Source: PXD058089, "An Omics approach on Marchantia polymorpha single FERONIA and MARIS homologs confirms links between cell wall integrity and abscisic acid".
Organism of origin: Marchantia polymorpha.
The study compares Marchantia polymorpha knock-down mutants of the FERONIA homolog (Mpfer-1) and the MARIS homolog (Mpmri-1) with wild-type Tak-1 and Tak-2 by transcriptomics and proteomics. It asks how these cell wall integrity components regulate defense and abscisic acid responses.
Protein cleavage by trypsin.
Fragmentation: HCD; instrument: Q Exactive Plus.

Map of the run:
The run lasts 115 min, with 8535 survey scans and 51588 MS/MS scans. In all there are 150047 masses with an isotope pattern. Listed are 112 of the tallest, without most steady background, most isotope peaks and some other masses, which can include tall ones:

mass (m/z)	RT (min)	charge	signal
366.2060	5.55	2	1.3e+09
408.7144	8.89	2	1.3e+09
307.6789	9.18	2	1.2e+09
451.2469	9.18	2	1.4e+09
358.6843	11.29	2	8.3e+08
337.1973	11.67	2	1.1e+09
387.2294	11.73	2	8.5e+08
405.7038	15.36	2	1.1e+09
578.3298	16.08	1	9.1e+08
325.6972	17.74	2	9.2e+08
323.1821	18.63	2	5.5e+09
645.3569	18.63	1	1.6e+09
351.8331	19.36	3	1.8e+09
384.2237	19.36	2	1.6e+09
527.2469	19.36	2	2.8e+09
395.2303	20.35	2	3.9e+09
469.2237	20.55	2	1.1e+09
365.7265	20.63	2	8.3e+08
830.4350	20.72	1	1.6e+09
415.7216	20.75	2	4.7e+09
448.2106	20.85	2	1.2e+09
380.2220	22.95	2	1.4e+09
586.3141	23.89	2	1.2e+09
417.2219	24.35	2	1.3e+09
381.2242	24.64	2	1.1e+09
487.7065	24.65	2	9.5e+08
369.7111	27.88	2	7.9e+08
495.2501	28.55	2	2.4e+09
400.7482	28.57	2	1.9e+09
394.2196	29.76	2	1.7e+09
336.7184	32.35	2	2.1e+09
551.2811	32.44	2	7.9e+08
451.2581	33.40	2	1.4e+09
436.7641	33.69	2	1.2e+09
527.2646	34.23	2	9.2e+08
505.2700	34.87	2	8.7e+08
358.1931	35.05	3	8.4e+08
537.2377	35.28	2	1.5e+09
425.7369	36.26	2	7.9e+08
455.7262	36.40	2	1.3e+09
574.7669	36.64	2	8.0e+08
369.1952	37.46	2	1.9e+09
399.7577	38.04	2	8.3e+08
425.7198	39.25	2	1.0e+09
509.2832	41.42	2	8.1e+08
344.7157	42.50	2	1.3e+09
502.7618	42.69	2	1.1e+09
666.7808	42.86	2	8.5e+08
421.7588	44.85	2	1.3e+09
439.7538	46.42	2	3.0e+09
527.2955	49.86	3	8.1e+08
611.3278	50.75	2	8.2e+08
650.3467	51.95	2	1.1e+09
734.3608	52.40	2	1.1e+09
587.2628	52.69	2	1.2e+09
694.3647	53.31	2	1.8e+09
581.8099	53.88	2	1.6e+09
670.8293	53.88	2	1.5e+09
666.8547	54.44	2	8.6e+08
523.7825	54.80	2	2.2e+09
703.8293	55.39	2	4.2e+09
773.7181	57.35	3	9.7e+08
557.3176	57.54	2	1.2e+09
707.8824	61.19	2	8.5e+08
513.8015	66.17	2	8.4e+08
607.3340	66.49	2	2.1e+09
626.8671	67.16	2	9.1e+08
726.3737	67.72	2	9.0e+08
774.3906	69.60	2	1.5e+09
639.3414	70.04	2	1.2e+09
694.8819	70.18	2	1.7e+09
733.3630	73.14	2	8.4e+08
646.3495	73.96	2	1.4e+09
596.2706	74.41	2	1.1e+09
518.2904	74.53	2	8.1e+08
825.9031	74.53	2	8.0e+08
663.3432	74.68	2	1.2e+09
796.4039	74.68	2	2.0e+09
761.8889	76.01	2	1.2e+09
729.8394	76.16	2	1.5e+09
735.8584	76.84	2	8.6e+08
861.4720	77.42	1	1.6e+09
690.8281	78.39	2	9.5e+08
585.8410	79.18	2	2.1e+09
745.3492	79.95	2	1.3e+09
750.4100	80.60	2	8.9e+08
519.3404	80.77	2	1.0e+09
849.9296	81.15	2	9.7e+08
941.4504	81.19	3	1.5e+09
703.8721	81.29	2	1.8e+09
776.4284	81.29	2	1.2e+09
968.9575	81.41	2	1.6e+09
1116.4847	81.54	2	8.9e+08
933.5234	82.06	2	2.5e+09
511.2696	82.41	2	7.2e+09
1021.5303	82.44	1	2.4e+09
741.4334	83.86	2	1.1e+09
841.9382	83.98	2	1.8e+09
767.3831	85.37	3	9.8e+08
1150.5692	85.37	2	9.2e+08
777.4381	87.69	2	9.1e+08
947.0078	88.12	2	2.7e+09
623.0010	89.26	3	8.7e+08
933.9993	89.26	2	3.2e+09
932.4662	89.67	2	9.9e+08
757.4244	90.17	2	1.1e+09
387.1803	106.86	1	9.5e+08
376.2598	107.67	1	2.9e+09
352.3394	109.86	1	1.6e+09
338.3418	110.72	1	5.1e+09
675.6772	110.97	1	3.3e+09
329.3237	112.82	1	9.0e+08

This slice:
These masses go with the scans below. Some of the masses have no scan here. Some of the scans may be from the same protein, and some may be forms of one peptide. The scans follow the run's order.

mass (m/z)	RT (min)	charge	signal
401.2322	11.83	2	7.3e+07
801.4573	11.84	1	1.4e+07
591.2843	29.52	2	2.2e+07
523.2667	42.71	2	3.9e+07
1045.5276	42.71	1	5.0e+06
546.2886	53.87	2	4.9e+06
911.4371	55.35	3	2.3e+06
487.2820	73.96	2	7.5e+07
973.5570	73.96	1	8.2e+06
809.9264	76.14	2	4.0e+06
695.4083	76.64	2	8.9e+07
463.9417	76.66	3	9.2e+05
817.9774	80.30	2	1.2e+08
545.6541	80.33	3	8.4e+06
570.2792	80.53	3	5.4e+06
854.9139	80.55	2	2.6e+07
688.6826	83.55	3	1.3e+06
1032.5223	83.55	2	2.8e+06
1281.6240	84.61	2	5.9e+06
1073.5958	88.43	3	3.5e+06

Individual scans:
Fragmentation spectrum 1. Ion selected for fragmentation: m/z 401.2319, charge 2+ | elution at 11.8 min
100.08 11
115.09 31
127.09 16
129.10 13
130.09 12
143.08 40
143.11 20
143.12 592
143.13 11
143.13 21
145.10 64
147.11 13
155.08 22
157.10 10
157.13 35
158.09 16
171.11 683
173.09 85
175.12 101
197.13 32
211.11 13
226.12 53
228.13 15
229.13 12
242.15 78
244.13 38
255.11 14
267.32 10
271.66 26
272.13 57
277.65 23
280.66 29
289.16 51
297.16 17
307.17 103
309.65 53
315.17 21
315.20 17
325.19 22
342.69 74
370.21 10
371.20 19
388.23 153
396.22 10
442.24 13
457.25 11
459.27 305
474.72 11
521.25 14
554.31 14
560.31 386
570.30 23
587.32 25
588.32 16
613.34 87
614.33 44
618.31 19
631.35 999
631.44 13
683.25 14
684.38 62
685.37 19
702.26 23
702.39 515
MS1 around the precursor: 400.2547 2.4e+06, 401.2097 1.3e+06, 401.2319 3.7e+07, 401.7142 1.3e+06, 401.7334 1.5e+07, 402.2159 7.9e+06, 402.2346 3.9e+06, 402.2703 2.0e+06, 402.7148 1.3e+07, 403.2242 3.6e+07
Candidate sequences: {"VAATAVNR": 0.99}
Marked peaks: 631.35 [y6] | 171.11 [b2] | 143.12 [a2] | 702.39 [y7] | 560.31 [y5] | 459.27 [y4] | 388.23 [y3] | 307.17 [y6-H2O^2] | 175.12 [y1] | 613.34 [y6-H2O] | 173.09 [internal-AT] | 242.15 [b3] | 342.69 [y7-H2O^2] | 145.10 [internal-AT-CO] | 684.38 [y7-H2O] | 272.13 [y2-NH3] | 226.12 [internal-AAT-H2O] | 289.16 [y2] | 614.33 [y6-NH3] | 143.08 [internal-AA] | 244.13 [internal-AAT] | 115.09 [internal-AA-CO] | 280.66 [y5^2] | 271.66 [y5-H2O^2] | 155.08 [internal-AT-H2O] | 325.19 [b4-H2O] | 315.17 [internal-AATA] | 371.20 [y3-NH3] | 158.09 [y1-NH3] | 442.24 [y4-NH3] | 396.22 [b5-H2O]

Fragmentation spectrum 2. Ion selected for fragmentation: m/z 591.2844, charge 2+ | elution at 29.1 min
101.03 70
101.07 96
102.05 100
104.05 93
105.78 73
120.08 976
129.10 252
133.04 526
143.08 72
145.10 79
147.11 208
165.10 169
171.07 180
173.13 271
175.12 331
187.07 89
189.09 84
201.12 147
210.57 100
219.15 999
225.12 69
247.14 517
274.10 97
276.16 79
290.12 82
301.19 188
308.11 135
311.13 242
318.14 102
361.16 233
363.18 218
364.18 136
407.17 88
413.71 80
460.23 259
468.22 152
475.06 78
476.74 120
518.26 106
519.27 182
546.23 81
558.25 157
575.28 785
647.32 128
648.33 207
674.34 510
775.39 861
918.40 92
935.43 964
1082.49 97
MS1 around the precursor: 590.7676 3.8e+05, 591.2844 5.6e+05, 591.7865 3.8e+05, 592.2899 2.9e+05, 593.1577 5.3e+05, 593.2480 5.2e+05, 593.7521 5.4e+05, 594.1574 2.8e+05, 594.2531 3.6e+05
Candidate sequences: {"VFC[Carbamidomethyl]TVGNQEK": 0.99}
Marked peaks: 219.15 [a2] | 120.08 [imm F] | 935.43 [y8] | 775.39 [y7] | 575.28 [y5] | 133.04 [imm C(cam)] | 247.14 [b2] | 674.34 [y6] | 173.13 [internal-TV-CO] | 129.10 [y1-H2O] | 147.11 [y1] | 558.25 [y5-NH3] | 468.22 [y8^2] | 201.12 [internal-TV] | 308.11 [internal-FC[Carbamidomethyl]] | 518.26 [y4] | 102.05 [imm E] | 1082.49 [y9] | 101.07 [imm Q] | 918.40 [y8-NH3] | 407.17 [b3] | 276.16 [y2]

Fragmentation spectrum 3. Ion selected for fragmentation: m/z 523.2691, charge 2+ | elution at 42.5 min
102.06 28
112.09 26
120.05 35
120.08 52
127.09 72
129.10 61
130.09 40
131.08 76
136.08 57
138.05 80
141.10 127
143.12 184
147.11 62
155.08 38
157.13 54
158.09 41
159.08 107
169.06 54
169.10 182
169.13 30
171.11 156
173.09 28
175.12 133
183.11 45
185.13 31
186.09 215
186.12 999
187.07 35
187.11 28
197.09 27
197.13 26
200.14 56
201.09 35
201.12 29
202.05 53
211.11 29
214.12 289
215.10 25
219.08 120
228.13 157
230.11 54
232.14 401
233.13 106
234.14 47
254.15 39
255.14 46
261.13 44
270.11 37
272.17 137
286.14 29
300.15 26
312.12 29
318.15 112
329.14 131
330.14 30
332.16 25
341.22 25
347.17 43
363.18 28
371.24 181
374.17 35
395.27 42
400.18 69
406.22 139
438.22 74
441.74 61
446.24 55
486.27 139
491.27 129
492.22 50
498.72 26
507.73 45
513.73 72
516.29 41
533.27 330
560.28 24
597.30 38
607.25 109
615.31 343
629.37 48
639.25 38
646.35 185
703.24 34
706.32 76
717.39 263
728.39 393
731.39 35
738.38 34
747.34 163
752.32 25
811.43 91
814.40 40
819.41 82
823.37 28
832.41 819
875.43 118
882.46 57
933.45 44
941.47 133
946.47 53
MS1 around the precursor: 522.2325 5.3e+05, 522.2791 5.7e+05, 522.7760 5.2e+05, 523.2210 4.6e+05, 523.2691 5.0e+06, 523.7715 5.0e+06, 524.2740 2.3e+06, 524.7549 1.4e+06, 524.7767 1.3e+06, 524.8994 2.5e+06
Candidate sequences: {"NVDALSVDGR": 0.99}
Marked peaks: 186.12 [a2] | 832.41 [y8] | 232.14 [y2] | 533.27 [y5] | 214.12 [b2] | 717.39 [y7] | 646.35 [y6] | 175.12 [y1] | 329.14 [b3] | 400.18 [b4] | 446.24 [y4] | 347.17 [y3] | 158.09 [y1-NH3] | 330.14 [y3-NH3] | 312.12 [b3-NH3] | 286.14 [internal-VDA] | 197.09 [b2-NH3] | 300.15 [internal-DAL] | 112.09 [imm R-NH3]
Probably co-isolated: LNLVDEESK [z=2] - 147.11 [y1] | 228.13 [b2] | 234.14 [y2] | 341.22 [b3] | 607.25 [y5] | 706.32 [y6] | 819.41 [y7] | 933.45 [y8]

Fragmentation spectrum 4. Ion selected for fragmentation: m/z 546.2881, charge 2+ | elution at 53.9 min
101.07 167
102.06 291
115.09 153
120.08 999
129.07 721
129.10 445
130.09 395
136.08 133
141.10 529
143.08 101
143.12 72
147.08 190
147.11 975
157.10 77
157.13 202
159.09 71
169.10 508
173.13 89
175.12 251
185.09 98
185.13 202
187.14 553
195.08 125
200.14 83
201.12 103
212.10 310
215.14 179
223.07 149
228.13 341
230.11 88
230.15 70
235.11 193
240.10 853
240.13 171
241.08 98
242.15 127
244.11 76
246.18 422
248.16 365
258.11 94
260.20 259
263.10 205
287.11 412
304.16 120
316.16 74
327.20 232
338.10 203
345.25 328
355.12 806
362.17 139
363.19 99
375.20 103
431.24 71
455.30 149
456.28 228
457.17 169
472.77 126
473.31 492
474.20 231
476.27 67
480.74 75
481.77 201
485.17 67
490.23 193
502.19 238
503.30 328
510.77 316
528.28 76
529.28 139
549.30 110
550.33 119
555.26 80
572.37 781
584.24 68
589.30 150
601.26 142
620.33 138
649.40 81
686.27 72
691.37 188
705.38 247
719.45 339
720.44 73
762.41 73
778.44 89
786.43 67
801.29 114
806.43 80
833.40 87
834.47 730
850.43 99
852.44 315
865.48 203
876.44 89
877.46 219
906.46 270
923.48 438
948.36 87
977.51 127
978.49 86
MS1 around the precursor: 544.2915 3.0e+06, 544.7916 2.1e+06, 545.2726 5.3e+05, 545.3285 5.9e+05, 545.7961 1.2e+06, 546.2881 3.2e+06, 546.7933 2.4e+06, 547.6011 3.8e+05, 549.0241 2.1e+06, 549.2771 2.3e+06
Candidate sequences: {"EQDFVQVVK": 0.99}
Marked peaks: 120.08 [imm F] | 147.11 [y1] | 240.10 [b2-H2O] | 355.12 [b3-H2O] | 572.37 [y5] | 834.47 [y7] | 473.31 [y4] | 129.10 [y1-H2O] | 246.18 [y2] | 130.09 [y1-NH3] | 719.45 [y6] | 345.25 [y3] | 102.06 [a1] | 502.19 [b4-H2O] | 327.20 [internal-VQV] | 456.28 [y4-NH3] | 481.77 [y8^2] | 490.23 [internal-QDFV] | 101.07 [imm Q] | 455.30 [y4-H2O] | 601.26 [b5-H2O] | 362.17 [internal-DFV] | 472.77 [y8-H2O^2] | 375.20 [internal-FVQ] | 241.08 [b2-NH3] | 258.11 [b2] | 230.11 [a2]

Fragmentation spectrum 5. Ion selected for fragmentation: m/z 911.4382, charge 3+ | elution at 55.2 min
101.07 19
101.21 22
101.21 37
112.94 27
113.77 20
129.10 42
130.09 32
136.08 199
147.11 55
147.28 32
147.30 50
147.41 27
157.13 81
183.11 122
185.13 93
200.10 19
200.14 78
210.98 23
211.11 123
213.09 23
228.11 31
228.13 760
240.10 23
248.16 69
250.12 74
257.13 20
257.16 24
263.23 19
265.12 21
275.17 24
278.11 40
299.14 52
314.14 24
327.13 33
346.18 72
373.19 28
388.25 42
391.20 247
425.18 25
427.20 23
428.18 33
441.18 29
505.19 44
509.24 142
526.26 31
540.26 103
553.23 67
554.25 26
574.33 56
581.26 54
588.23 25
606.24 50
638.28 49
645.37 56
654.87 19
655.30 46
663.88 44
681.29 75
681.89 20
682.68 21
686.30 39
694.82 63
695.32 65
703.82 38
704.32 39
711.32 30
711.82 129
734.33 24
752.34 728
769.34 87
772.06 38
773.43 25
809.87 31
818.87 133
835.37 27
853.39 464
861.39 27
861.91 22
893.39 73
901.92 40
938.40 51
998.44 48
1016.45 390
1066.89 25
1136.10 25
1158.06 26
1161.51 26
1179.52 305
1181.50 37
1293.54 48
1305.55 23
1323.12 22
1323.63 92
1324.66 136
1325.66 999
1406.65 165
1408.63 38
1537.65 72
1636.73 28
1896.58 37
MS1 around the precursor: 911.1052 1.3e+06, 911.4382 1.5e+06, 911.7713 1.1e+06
Candidate sequences: unidentified

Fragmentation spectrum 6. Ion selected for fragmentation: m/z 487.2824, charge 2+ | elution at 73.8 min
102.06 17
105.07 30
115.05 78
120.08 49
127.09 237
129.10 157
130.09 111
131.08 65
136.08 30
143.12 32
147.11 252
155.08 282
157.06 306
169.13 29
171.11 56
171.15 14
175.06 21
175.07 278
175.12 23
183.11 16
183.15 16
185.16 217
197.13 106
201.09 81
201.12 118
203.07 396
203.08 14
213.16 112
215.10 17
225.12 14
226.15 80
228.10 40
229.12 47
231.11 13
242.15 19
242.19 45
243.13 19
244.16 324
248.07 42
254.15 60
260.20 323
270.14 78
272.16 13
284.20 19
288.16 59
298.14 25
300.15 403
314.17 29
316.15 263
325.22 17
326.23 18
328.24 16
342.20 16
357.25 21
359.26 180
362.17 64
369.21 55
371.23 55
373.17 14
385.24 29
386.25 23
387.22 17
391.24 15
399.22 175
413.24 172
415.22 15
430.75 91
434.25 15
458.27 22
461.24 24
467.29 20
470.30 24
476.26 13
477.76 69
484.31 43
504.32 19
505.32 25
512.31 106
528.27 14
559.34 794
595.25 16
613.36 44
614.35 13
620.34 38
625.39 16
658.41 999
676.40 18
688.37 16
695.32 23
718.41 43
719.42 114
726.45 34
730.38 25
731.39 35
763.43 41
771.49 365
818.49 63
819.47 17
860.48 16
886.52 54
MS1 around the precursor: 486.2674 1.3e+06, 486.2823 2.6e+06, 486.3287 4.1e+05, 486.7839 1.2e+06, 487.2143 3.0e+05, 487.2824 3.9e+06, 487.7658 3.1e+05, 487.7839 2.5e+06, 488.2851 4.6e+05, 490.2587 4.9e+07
Candidate sequences: {"SDIVAEVLK": 0.99}
Marked peaks: 658.41 [y6] | 559.34 [y5] | 300.15 [internal-VAE] | 203.07 [b2] | 771.49 [y7] | 260.20 [y2] | 175.07 [a2] | 316.15 [b3] | 147.11 [y1] | 185.16 [internal-IV-CO] | 359.26 [y3] | 399.22 [internal-DIVA] | 413.24 [internal-IVAE] | 129.10 [y1-H2O] | 201.12 [internal-DI-CO] | 213.16 [internal-IV] | 130.09 [y1-NH3] | 201.09 [internal-AE] | 288.16 [a3] | 171.11 [internal-VA] | 886.52 [y8] | 229.12 [internal-DI] | 242.19 [y2-H2O] | 143.12 [internal-VA-CO] | 298.14 [b3-H2O] | 470.30 [y4-H2O] | 386.25 [y7^2] | 284.20 [internal-IVA] | 102.06 [imm E] | 387.22 [a4] | 342.20 [internal-EVL] | 415.22 [b4]
Probably co-isolated: GPVVDFIPK [z=2] - 155.08 [b2] | 244.16 [y2] | 254.15 [b3] | 357.25 [y3] | 504.32 [y4] | 718.41 [y6]

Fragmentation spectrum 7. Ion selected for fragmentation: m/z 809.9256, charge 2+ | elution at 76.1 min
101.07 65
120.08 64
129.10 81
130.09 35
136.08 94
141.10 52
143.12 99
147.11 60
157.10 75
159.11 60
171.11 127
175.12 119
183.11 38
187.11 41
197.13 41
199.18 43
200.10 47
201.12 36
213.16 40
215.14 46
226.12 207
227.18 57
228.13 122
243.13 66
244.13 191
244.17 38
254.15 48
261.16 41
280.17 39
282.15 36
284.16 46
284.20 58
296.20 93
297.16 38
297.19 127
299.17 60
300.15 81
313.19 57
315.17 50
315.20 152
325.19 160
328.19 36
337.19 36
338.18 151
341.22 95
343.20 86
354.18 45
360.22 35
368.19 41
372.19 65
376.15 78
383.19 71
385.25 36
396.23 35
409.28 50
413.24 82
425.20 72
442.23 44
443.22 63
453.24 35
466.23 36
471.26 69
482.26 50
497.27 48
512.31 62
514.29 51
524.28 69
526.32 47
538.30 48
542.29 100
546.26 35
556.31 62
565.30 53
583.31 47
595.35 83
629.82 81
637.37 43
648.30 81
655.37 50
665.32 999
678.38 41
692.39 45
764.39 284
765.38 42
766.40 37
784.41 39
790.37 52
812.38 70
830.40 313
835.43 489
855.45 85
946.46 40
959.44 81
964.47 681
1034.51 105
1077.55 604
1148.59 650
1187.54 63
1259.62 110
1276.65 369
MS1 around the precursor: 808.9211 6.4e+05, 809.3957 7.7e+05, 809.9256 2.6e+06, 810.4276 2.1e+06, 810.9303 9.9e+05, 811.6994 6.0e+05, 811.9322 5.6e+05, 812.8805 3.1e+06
Candidate sequences: {"VGSVQALEAVPTEYR": 0.99}
Marked peaks: 665.32 [y5] | 964.47 [y8] | 1148.59 [y10] | 1077.55 [y9] | 835.43 [y7] | 1276.65 [y11] | 764.39 [y6] | 226.12 [b3-H2O] | 244.13 [b3] | 325.19 [b4-H2O] | 315.20 [a4] | 338.18 [y2] | 171.11 [internal-AV] | 228.13 [internal-VQ] | 175.12 [y1] | 1259.62 [y11-NH3] | 542.29 [b6] | 143.12 [internal-AV-CO] | 136.08 [imm Y] | 343.20 [b4] | 855.45 [b9] | 413.24 [internal-LEAV] | 629.82 [y11-H2O^2] | 129.10 [a2] | 648.30 [y5-NH3] | 300.15 [internal-EAV] | 157.10 [b2] | 471.26 [b5] | 524.28 [b6-H2O] | 243.13 [internal-LE] | 372.19 [internal-GSVQ] | 101.07 [imm Q] | 299.17 [internal-VQA] | 159.11 [internal-SV-CO] | 313.19 [internal-QAL] | 315.17 [internal-SVQ] | 655.37 [b7] | 200.10 [internal-QA] | 215.14 [internal-LE-CO] | 442.23 [internal-QALE] | 637.37 [b7-H2O] | 197.13 [internal-VP] | 187.11 [internal-SV] | 946.46 [y8-H2O] | 297.16 [internal-SVQ-H2O] | 282.15 [internal-EAV-H2O] | 453.24 [b5-H2O]

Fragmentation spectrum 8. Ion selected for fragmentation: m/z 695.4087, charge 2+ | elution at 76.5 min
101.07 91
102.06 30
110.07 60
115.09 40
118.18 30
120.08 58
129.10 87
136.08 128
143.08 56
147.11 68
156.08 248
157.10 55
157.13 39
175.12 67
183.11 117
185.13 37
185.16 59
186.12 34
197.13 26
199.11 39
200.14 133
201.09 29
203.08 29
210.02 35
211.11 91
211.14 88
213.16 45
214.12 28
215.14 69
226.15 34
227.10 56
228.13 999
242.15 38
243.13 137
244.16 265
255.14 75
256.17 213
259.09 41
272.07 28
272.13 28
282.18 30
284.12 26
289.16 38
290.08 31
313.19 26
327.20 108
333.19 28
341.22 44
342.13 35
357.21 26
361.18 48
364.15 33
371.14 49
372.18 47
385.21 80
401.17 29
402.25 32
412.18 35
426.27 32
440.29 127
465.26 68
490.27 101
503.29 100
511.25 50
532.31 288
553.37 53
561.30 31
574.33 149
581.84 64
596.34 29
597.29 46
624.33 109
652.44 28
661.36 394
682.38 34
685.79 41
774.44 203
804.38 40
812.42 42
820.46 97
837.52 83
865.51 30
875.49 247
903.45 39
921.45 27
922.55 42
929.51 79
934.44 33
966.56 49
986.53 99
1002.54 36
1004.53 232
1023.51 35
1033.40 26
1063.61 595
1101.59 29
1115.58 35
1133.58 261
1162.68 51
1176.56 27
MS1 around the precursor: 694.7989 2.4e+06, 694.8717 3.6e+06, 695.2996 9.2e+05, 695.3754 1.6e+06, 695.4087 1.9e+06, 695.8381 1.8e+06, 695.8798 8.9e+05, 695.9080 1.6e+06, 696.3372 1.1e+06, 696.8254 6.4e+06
Candidate sequences: {"INVPEGQVLPVPK": 0.99}
Marked peaks: 228.13 [b2] | 1063.61 [y10] | 532.31 [y10^2] | 244.16 [y2] | 200.14 [a2] | 440.29 [y4] | 624.33 [internal-PEGQVL] | 327.20 [b3] | 101.07 [imm Q] | 211.11 [b2-NH3] | 129.10 [y1-H2O] | 837.52 [y8] | 147.11 [y1] | 581.84 [y11^2] | 553.37 [y5] | 1162.68 [y11] | 511.25 [internal-PEGQV] | 966.56 [y9] | 341.22 [internal-QVL] | 412.18 [internal-PEGQ] | 226.15 [y2-H2O] | 102.06 [imm E] | 652.44 [y6] | 284.12 [internal-PEG]
Probably co-isolated: AAIEETLSATLNR [z=2] - 143.08 [b2] | 175.12 [y1] | 256.17 [b3] | 289.16 [y2] | 385.21 [b4] | 402.25 [y3] | 503.29 [y4] | 574.33 [y5] | 661.36 [y6] | 774.44 [y7] | 875.49 [y8] | 1004.53 [y9] | 1133.58 [y10]

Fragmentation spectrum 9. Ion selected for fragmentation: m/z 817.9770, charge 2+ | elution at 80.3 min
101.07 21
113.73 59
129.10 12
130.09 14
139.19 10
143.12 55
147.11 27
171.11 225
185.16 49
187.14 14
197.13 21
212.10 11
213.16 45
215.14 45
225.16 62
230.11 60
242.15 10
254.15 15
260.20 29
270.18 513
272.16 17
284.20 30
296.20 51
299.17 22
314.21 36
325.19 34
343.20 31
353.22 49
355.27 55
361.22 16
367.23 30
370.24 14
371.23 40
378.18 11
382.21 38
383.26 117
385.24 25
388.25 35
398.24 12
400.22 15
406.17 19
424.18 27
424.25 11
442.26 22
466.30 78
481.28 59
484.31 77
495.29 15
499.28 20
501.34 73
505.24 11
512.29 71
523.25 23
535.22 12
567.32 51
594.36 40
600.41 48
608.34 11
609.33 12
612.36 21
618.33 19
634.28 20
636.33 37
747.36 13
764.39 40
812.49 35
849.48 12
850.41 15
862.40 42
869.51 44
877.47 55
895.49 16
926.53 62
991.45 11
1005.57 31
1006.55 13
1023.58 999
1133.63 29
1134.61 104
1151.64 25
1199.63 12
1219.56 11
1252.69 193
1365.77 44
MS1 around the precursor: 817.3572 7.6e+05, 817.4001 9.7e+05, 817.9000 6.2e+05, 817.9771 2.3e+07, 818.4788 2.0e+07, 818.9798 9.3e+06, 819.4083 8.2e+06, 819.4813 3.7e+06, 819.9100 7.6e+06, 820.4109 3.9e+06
Candidate sequences: {"AVVITQPGGPDVLQLK": 0.99}
Marked peaks: 1023.58 [y10] | 270.18 [b3] | 171.11 [b2] | 1252.69 [y12] | 383.26 [b4] | 1134.61 [b12] | 466.30 [b5-H2O] | 484.31 [b5] | 501.34 [y4] | 512.29 [y10^2] | 926.53 [y9] | 230.11 [internal-TQ] | 355.27 [a4] | 143.12 [a2] | 296.20 [internal-VIT-H2O] | 567.32 [y11-H2O^2] | 185.16 [internal-VI-CO] | 600.41 [y5] | 213.16 [internal-VI] | 215.14 [internal-IT] | 1365.77 [y13] | 869.51 [y8] | 594.36 [b6-H2O] | 371.23 [y3-NH3] | 314.21 [internal-VIT] | 388.25 [y3] | 812.49 [y7] | 325.19 [internal-ITQ-H2O] | 1005.57 [y10-H2O] | 343.20 [internal-ITQ] | 1133.63 [y11-H2O] | 260.20 [y2] | 424.18 [internal-PGGPD] | 147.11 [y1] | 1151.64 [y11] | 523.25 [internal-PGGPDV] | 442.26 [internal-VITQ] | 612.36 [b6] | 101.07 [imm Q] | 197.13 [internal-IT-H2O] | 618.33 [y12-NH3^2] | 130.09 [y1-NH3] | 370.24 [y3-H2O] | 187.14 [internal-IT-CO] | 1006.55 [y10-NH3] | 129.10 [y1-H2O] | 212.10 [internal-PGG] | 242.15 [internal-LQ]

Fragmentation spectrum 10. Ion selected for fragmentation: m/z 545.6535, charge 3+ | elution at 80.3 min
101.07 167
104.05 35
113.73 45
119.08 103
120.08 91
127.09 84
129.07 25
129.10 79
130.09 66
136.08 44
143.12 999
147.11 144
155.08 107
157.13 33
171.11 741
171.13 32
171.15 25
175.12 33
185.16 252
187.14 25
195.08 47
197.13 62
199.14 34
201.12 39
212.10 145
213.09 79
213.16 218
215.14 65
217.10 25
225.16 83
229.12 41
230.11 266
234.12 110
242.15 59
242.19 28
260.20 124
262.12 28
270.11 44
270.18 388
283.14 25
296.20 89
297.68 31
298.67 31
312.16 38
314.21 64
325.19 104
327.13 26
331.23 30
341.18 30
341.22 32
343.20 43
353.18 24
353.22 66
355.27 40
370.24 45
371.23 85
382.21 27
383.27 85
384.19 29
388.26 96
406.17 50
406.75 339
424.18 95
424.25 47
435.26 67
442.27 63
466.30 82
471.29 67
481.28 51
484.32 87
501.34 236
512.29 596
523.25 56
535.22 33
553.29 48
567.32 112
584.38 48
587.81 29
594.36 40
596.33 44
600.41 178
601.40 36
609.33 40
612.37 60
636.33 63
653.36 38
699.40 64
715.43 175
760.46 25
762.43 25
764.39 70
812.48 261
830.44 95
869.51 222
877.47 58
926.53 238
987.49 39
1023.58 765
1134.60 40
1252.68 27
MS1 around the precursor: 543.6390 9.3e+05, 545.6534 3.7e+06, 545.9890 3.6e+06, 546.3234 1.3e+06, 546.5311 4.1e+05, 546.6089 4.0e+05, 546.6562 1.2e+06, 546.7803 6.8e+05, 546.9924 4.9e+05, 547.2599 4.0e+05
The same neutral mass as scan 9, in a different charge state and at about the same time. Recurring here: that scan's y3, y4, y5, y7, y8, y9, y10 and y10^2.
Candidate sequences: {"AVVITQPGGPDVLQLK": 0.99}
Marked peaks: 143.12 [a2] | 1023.58 [y10] | 171.11 [b2] | 512.29 [y10^2] | 270.18 [b3] | 406.75 [y7^2] | 230.11 [internal-TQ] | 812.48 [y7] | 185.16 [internal-VI-CO] | 926.53 [y9] | 501.34 [y4] | 869.51 [y8] | 213.16 [internal-VI] | 600.41 [y5] | 715.43 [y6] | 101.07 [imm Q] | 212.10 [internal-PGG] | 147.11 [y1] | 260.20 [y2] | 567.32 [y11-H2O^2] | 155.08 [internal-PG] | 325.19 [internal-ITQ-H2O] | 388.26 [y3] | 424.18 [internal-PGGPD] | 296.20 [internal-VIT-H2O] | 484.32 [b5] | 371.23 [y3-NH3] | 383.27 [b4] | 127.09 [internal-PG-CO] | 466.30 [b5-H2O] | 213.09 [internal-PD] | 129.10 [y1-H2O] | 435.26 [y8^2] | 130.09 [y1-NH3] | 215.14 [internal-IT] | 314.21 [internal-VIT] | 442.27 [internal-VITQ] | 197.13 [internal-IT-H2O] | 612.37 [b6] | 242.15 [internal-LQ] | 523.25 [internal-PGGPDV] | 553.29 [internal-PDVLQ] | 370.24 [y3-H2O] | 270.11 [internal-GPD] | 343.20 [internal-ITQ] | 594.36 [b6-H2O] | 355.27 [a4] | 312.16 [internal-PDV] | 199.14 [internal-VV] | 341.22 [internal-VLQ] | 384.19 [internal-TQPG] | 242.19 [a3] | 327.13 [internal-GGPD] | 187.14 [internal-IT-CO] | 171.15 [internal-VV-CO] | 283.14 [internal-QPG]
Probably co-isolated: NFMDLPNIK [z=2] - 262.12 [b2] | 471.29 [y4] | 584.38 [y5] | 699.40 [y6] | 830.44 [y7]

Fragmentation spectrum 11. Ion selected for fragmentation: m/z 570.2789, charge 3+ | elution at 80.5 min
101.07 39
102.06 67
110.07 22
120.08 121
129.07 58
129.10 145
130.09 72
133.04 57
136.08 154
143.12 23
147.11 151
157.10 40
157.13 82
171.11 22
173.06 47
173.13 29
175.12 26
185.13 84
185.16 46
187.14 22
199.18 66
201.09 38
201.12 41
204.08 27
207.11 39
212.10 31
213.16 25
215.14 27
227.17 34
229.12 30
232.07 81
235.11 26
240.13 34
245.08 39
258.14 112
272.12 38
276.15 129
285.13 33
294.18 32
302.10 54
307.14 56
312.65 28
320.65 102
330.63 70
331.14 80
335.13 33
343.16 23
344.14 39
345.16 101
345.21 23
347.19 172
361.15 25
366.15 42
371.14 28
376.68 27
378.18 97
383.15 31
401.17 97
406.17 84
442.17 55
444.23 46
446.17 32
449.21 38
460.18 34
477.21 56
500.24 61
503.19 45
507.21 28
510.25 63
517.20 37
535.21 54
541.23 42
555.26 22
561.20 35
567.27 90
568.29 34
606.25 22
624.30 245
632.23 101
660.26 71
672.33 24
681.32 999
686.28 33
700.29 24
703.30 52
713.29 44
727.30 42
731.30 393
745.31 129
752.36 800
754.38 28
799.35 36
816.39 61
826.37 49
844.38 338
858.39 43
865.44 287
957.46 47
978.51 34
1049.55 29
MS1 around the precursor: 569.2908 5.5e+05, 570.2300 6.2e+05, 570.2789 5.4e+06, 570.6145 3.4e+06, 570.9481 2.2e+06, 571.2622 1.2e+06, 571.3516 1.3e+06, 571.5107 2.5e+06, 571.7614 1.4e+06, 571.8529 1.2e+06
Candidate sequences: {"VGDEVC[Carbamidomethyl]ALLAGGGYAEK": 0.99}
Marked peaks: 681.32 [y7] | 752.36 [y8] | 731.30 [b7] | 844.38 [b8] | 865.44 [y9] | 624.30 [y6] | 347.19 [y3] | 136.08 [imm Y] | 147.11 [y1] | 129.10 [a2] | 276.15 [y2] | 258.14 [y2-H2O] | 345.16 [internal-C[Carbamidomethyl]AL] | 401.17 [b4] | 567.27 [y5] | 185.13 [internal-AL] | 157.13 [internal-AL-CO] | 232.07 [internal-C[Carbamidomethyl]A] | 331.14 [internal-VC[Carbamidomethyl]A] | 130.09 [y1-NH3] | 660.26 [b6] | 102.06 [imm E] | 199.18 [internal-LL-CO] | 510.25 [y4] | 816.39 [a8] | 500.24 [b5] | 129.07 [internal-AG] | 133.04 [imm C(cam)] | 302.10 [internal-GDE] | 703.30 [a7] | 826.37 [b8-H2O] | 957.46 [b9] | 173.06 [internal-GD] | 444.23 [internal-VC[Carbamidomethyl]AL] | 713.29 [b7-H2O] | 201.12 [internal-EV-CO] | 157.10 [b2] | 101.07 [internal-AG-CO] | 207.11 [internal-YA-CO] | 344.14 [internal-DEV] | 245.08 [internal-DE] | 201.09 [internal-AE] | 272.12 [b3] | 460.18 [internal-EVC[Carbamidomethyl]A] | 978.51 [y10] | 227.17 [internal-LL] | 335.13 [internal-GGGY] | 383.15 [b4-H2O] | 229.12 [internal-EV] | 1049.55 [y11] | 312.65 [y6^2] | 204.08 [internal-C[Carbamidomethyl]A-CO] | 376.68 [y8^2] | 235.11 [internal-YA]

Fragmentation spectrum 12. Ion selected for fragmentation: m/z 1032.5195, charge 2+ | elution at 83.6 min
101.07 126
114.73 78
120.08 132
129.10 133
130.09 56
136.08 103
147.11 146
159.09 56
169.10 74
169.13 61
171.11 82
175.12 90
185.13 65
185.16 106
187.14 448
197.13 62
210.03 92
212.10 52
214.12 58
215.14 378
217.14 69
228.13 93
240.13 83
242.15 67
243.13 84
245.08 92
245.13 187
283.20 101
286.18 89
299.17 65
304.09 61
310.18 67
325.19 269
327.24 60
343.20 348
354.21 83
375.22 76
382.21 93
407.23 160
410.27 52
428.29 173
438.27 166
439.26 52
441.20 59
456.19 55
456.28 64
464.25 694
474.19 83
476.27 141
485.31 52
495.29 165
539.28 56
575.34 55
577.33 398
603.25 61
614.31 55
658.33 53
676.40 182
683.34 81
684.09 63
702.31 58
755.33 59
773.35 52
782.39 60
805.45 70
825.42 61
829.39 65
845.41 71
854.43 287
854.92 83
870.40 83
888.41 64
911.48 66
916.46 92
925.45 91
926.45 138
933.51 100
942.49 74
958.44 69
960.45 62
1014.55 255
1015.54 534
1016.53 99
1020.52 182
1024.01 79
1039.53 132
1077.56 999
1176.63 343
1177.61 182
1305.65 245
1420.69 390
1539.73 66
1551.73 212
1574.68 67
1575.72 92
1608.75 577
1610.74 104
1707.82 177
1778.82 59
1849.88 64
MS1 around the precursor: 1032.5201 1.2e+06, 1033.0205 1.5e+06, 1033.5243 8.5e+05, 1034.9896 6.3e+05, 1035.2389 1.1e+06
Candidate sequences: {"TIAGLGMDEVGSQEVLGPYK": 0.99}
Marked peaks: 1077.56 [y10] | 464.25 [y4] | 1608.75 [y15] | 187.14 [a2] | 577.33 [y5] | 1420.69 [y13] | 215.14 [b2] | 343.20 [b4] | 1176.63 [y11] | 325.19 [b4-H2O] | 1305.65 [y12] | 1551.73 [y14] | 1020.52 [y9] | 676.40 [y6] | 428.29 [a5] | 438.27 [b5-H2O] | 495.29 [b6-H2O] | 407.23 [y3] | 147.11 [y1] | 129.10 [y1-H2O] | 101.07 [imm Q] | 136.08 [imm Y] | 933.51 [y8] | 228.13 [internal-GLG] | 245.08 [internal-DE] | 925.45 [y18^2] | 286.18 [b3] | 870.40 [b9-H2O] | 171.11 [internal-GL] | 1024.01 [parent-NH3^2] | 805.45 [y7] | 310.18 [y2] | 242.15 [internal-IAG] | 299.17 [internal-AGLG] | 185.13 [internal-IA] | 1849.88 [y18] | 888.41 [b9] | 456.28 [b5] | 197.13 [b2-H2O] | 304.09 [internal-GMD] | 539.28 [y10^2] | 130.09 [y1-NH3]

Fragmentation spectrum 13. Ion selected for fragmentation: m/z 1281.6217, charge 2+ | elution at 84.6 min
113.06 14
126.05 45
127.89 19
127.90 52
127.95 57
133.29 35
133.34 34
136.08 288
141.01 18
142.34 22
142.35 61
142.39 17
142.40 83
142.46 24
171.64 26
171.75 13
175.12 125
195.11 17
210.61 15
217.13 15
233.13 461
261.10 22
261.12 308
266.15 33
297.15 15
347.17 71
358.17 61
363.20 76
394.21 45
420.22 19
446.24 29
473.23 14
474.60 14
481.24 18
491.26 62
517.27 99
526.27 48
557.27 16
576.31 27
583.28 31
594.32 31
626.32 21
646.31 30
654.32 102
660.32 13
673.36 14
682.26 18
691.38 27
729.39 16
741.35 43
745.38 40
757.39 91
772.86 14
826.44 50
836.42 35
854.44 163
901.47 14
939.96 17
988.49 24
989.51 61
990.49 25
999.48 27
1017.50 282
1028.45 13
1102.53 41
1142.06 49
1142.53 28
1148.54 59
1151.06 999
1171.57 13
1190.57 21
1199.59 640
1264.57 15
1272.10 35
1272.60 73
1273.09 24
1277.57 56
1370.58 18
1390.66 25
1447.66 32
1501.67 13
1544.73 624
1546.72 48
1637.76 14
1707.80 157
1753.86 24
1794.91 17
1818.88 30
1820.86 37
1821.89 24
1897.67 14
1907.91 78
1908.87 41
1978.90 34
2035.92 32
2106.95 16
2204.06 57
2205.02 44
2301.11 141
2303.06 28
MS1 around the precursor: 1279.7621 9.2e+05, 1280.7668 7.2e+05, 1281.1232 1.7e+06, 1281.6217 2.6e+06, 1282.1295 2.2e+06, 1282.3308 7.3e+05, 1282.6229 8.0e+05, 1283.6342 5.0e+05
Candidate sequences: {"YPPPAGASLYPGLEC[Carbamidomethyl]SGVVEAVGDR picked at isotope +1": 0.99}
Marked peaks: 1151.06 [y23^2] | 1199.59 [y24^2] | 1544.73 [y15] | 233.13 [a2] | 261.12 [b2] | 136.08 [imm Y] | 1017.50 [b10] | 854.44 [b9] | 1707.80 [y16] | 2301.11 [y23] | 175.12 [y1] | 654.32 [b7] | 517.27 [y5] | 1907.91 [y18] | 363.20 [internal-PPPA] | 1272.60 [parent-NH3^2] | 347.17 [y3] | 491.26 [internal-PPPAGA] | 358.17 [b3] | 989.51 [a10] | 1148.54 [y11] | 2204.06 [y22] | 1277.57 [y12] | 826.44 [y8-H2O] | 1142.06 [y23-H2O^2] | 526.27 [b5] | 394.21 [internal-PPAGA] | 741.35 [b8] | 1102.53 [y22^2] | 745.38 [y7] | 1820.86 [y17] | 836.42 [b9-H2O] | 1272.10 [parent-H2O^2] | 266.15 [internal-PPA] | 1447.66 [y14] | 583.28 [b6] | 646.31 [y6] | 446.24 [y4] | 1142.53 [y23-NH3^2] | 999.48 [b10-H2O] | 1390.66 [y13] | 988.49 [y10] | 626.32 [a7] | 1190.57 [y24-H2O^2] | 420.22 [internal-PPPAG] | 481.24 [internal-PPAGAS] | 195.11 [internal-PP] | 297.15 [internal-PAGA] | 772.86 [y15^2] | 901.47 [y9] | 1171.57 [b12]

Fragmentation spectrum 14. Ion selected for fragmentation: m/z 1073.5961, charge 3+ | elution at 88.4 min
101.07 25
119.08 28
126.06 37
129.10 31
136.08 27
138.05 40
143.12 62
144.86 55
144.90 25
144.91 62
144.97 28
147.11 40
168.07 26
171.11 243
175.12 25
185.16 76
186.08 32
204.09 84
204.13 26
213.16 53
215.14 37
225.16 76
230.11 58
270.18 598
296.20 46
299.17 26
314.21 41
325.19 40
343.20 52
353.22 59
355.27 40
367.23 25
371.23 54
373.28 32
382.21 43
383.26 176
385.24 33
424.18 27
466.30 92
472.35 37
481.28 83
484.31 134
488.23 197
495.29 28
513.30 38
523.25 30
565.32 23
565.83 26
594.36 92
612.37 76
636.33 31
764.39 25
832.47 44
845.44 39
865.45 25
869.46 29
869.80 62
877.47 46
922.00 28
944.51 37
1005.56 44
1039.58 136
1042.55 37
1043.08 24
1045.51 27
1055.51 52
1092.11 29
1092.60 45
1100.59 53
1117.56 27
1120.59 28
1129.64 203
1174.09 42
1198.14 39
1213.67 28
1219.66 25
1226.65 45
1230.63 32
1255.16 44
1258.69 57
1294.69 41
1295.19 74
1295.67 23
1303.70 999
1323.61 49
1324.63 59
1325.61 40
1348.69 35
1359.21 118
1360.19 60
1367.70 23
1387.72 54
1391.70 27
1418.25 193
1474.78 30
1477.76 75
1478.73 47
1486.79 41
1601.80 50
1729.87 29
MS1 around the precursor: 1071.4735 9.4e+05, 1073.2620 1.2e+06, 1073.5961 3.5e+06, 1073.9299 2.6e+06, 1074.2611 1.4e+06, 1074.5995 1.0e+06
Candidate sequences: {"AVVITQPGGPDVLQLKDVEEPSLGSSEVLIK picked at isotope +1": 0.99}
Marked peaks: 1303.70 [y25^2] | 270.18 [b3] | 171.11 [b2] | 1129.64 [y11] | 1418.25 [y27^2] | 383.26 [b4] | 484.31 [b5] | 1359.21 [y26-NH3^2] | 594.36 [b6-H2O] | 466.30 [b5-H2O] | 185.16 [internal-VI-CO] | 612.37 [b6] | 1295.19 [y25-NH3^2] | 143.12 [a2] | 230.11 [internal-TQ] | 1258.69 [y12] | 1387.72 [y13] | 213.16 [internal-VI] | 343.20 [internal-ITQ] | 1601.80 [y15] | 296.20 [internal-VIT-H2O] | 1226.65 [y23^2] | 1255.16 [y24^2] | 832.47 [y8] | 1294.69 [y25-H2O^2] | 314.21 [internal-VIT] | 1486.79 [y14] | 355.27 [y3-H2O] | 325.19 [internal-ITQ-H2O] | 147.11 [y1] | 1198.14 [y22^2] | 472.35 [y4] | 215.14 [internal-IT] | 373.28 [y3] | 129.10 [y1-H2O] | 523.25 [internal-PGGPDV] | 1474.78 [y28^2] | 1092.11 [y20^2] | 922.00 [y17^2] | 424.18 [internal-PGGPD] | 101.07 [imm Q] | 865.45 [y16^2] | 565.32 [y11^2]

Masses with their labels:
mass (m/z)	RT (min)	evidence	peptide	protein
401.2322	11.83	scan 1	VAATAVNR	Enoyl reductase (ER) domain-containing protein (A0A176VRH3)
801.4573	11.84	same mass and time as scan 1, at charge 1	VAATAVNR	Enoyl reductase (ER) domain-containing protein (A0A176VRH3)
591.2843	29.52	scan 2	VFC[Carbamidomethyl]TVGNQEK	Enoyl reductase (ER) domain-containing protein (A0A176VRH3)
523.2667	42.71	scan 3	NVDALSVDGR	Enoyl reductase (ER) domain-containing protein (A0A176VRH3)
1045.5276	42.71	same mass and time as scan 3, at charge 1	NVDALSVDGR	Enoyl reductase (ER) domain-containing protein (A0A176VRH3)
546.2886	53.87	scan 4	EQDFVQVVK	Enoyl reductase (ER) domain-containing protein (A0A176VRH3)
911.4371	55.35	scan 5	no label	-
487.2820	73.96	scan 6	SDIVAEVLK	Enoyl reductase (ER) domain-containing protein (A0A176VRH3)
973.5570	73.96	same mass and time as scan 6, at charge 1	SDIVAEVLK	Enoyl reductase (ER) domain-containing protein (A0A176VRH3)
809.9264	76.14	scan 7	VGSVQALEAVPTEYR	Uncharacterized protein (A0AAF6BX17)
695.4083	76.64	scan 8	INVPEGQVLPVPK	Enoyl reductase (ER) domain-containing protein (A0A176VRH3)
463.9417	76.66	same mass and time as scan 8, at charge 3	INVPEGQVLPVPK	Enoyl reductase (ER) domain-containing protein (A0A176VRH3)
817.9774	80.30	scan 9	AVVITQPGGPDVLQLK	Enoyl reductase (ER) domain-containing protein (A0A176VRH3)
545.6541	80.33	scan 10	AVVITQPGGPDVLQLK	Enoyl reductase (ER) domain-containing protein (A0A176VRH3)
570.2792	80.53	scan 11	VGDEVC[Carbamidomethyl]ALLAGGGYAEK	Enoyl reductase (ER) domain-containing protein (A0A176VRH3)
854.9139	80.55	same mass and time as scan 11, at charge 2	VGDEVC[Carbamidomethyl]ALLAGGGYAEK	Enoyl reductase (ER) domain-containing protein (A0A176VRH3)
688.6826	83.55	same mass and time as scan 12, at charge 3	TIAGLGMDEVGSQEVLGPYK	Uncharacterized protein (A0AAF6BX17)
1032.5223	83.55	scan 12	TIAGLGMDEVGSQEVLGPYK	Uncharacterized protein (A0AAF6BX17)
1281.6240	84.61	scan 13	YPPPAGASLYPGLEC[Carbamidomethyl]SGVVEAVGDR picked at isotope +1	Enoyl reductase (ER) domain-containing protein (A0A176VRH3)
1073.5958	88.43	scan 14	AVVITQPGGPDVLQLKDVEEPSLGSSEVLIK picked at isotope +1	Enoyl reductase (ER) domain-containing protein (A0A176VRH3)

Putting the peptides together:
- Scans 1, 2, 3, 4, 6, 8, 9, 10, 11, 13 and 14: 10 peptides of Enoyl reductase (ER) domain-containing protein (AXG93_620s1240, A0A176VRH3). These scans cover residues 23-61, 71-95, 101-130, 187-196, 213-221, 244-253 and 293-301 of its 345 residues.
- Scans 7 and 12: 2 peptides of Uncharacterized protein (Mp_7g07310, A0AAF6BX17). These scans cover residues 117-136 and 138-152 of its 242 residues.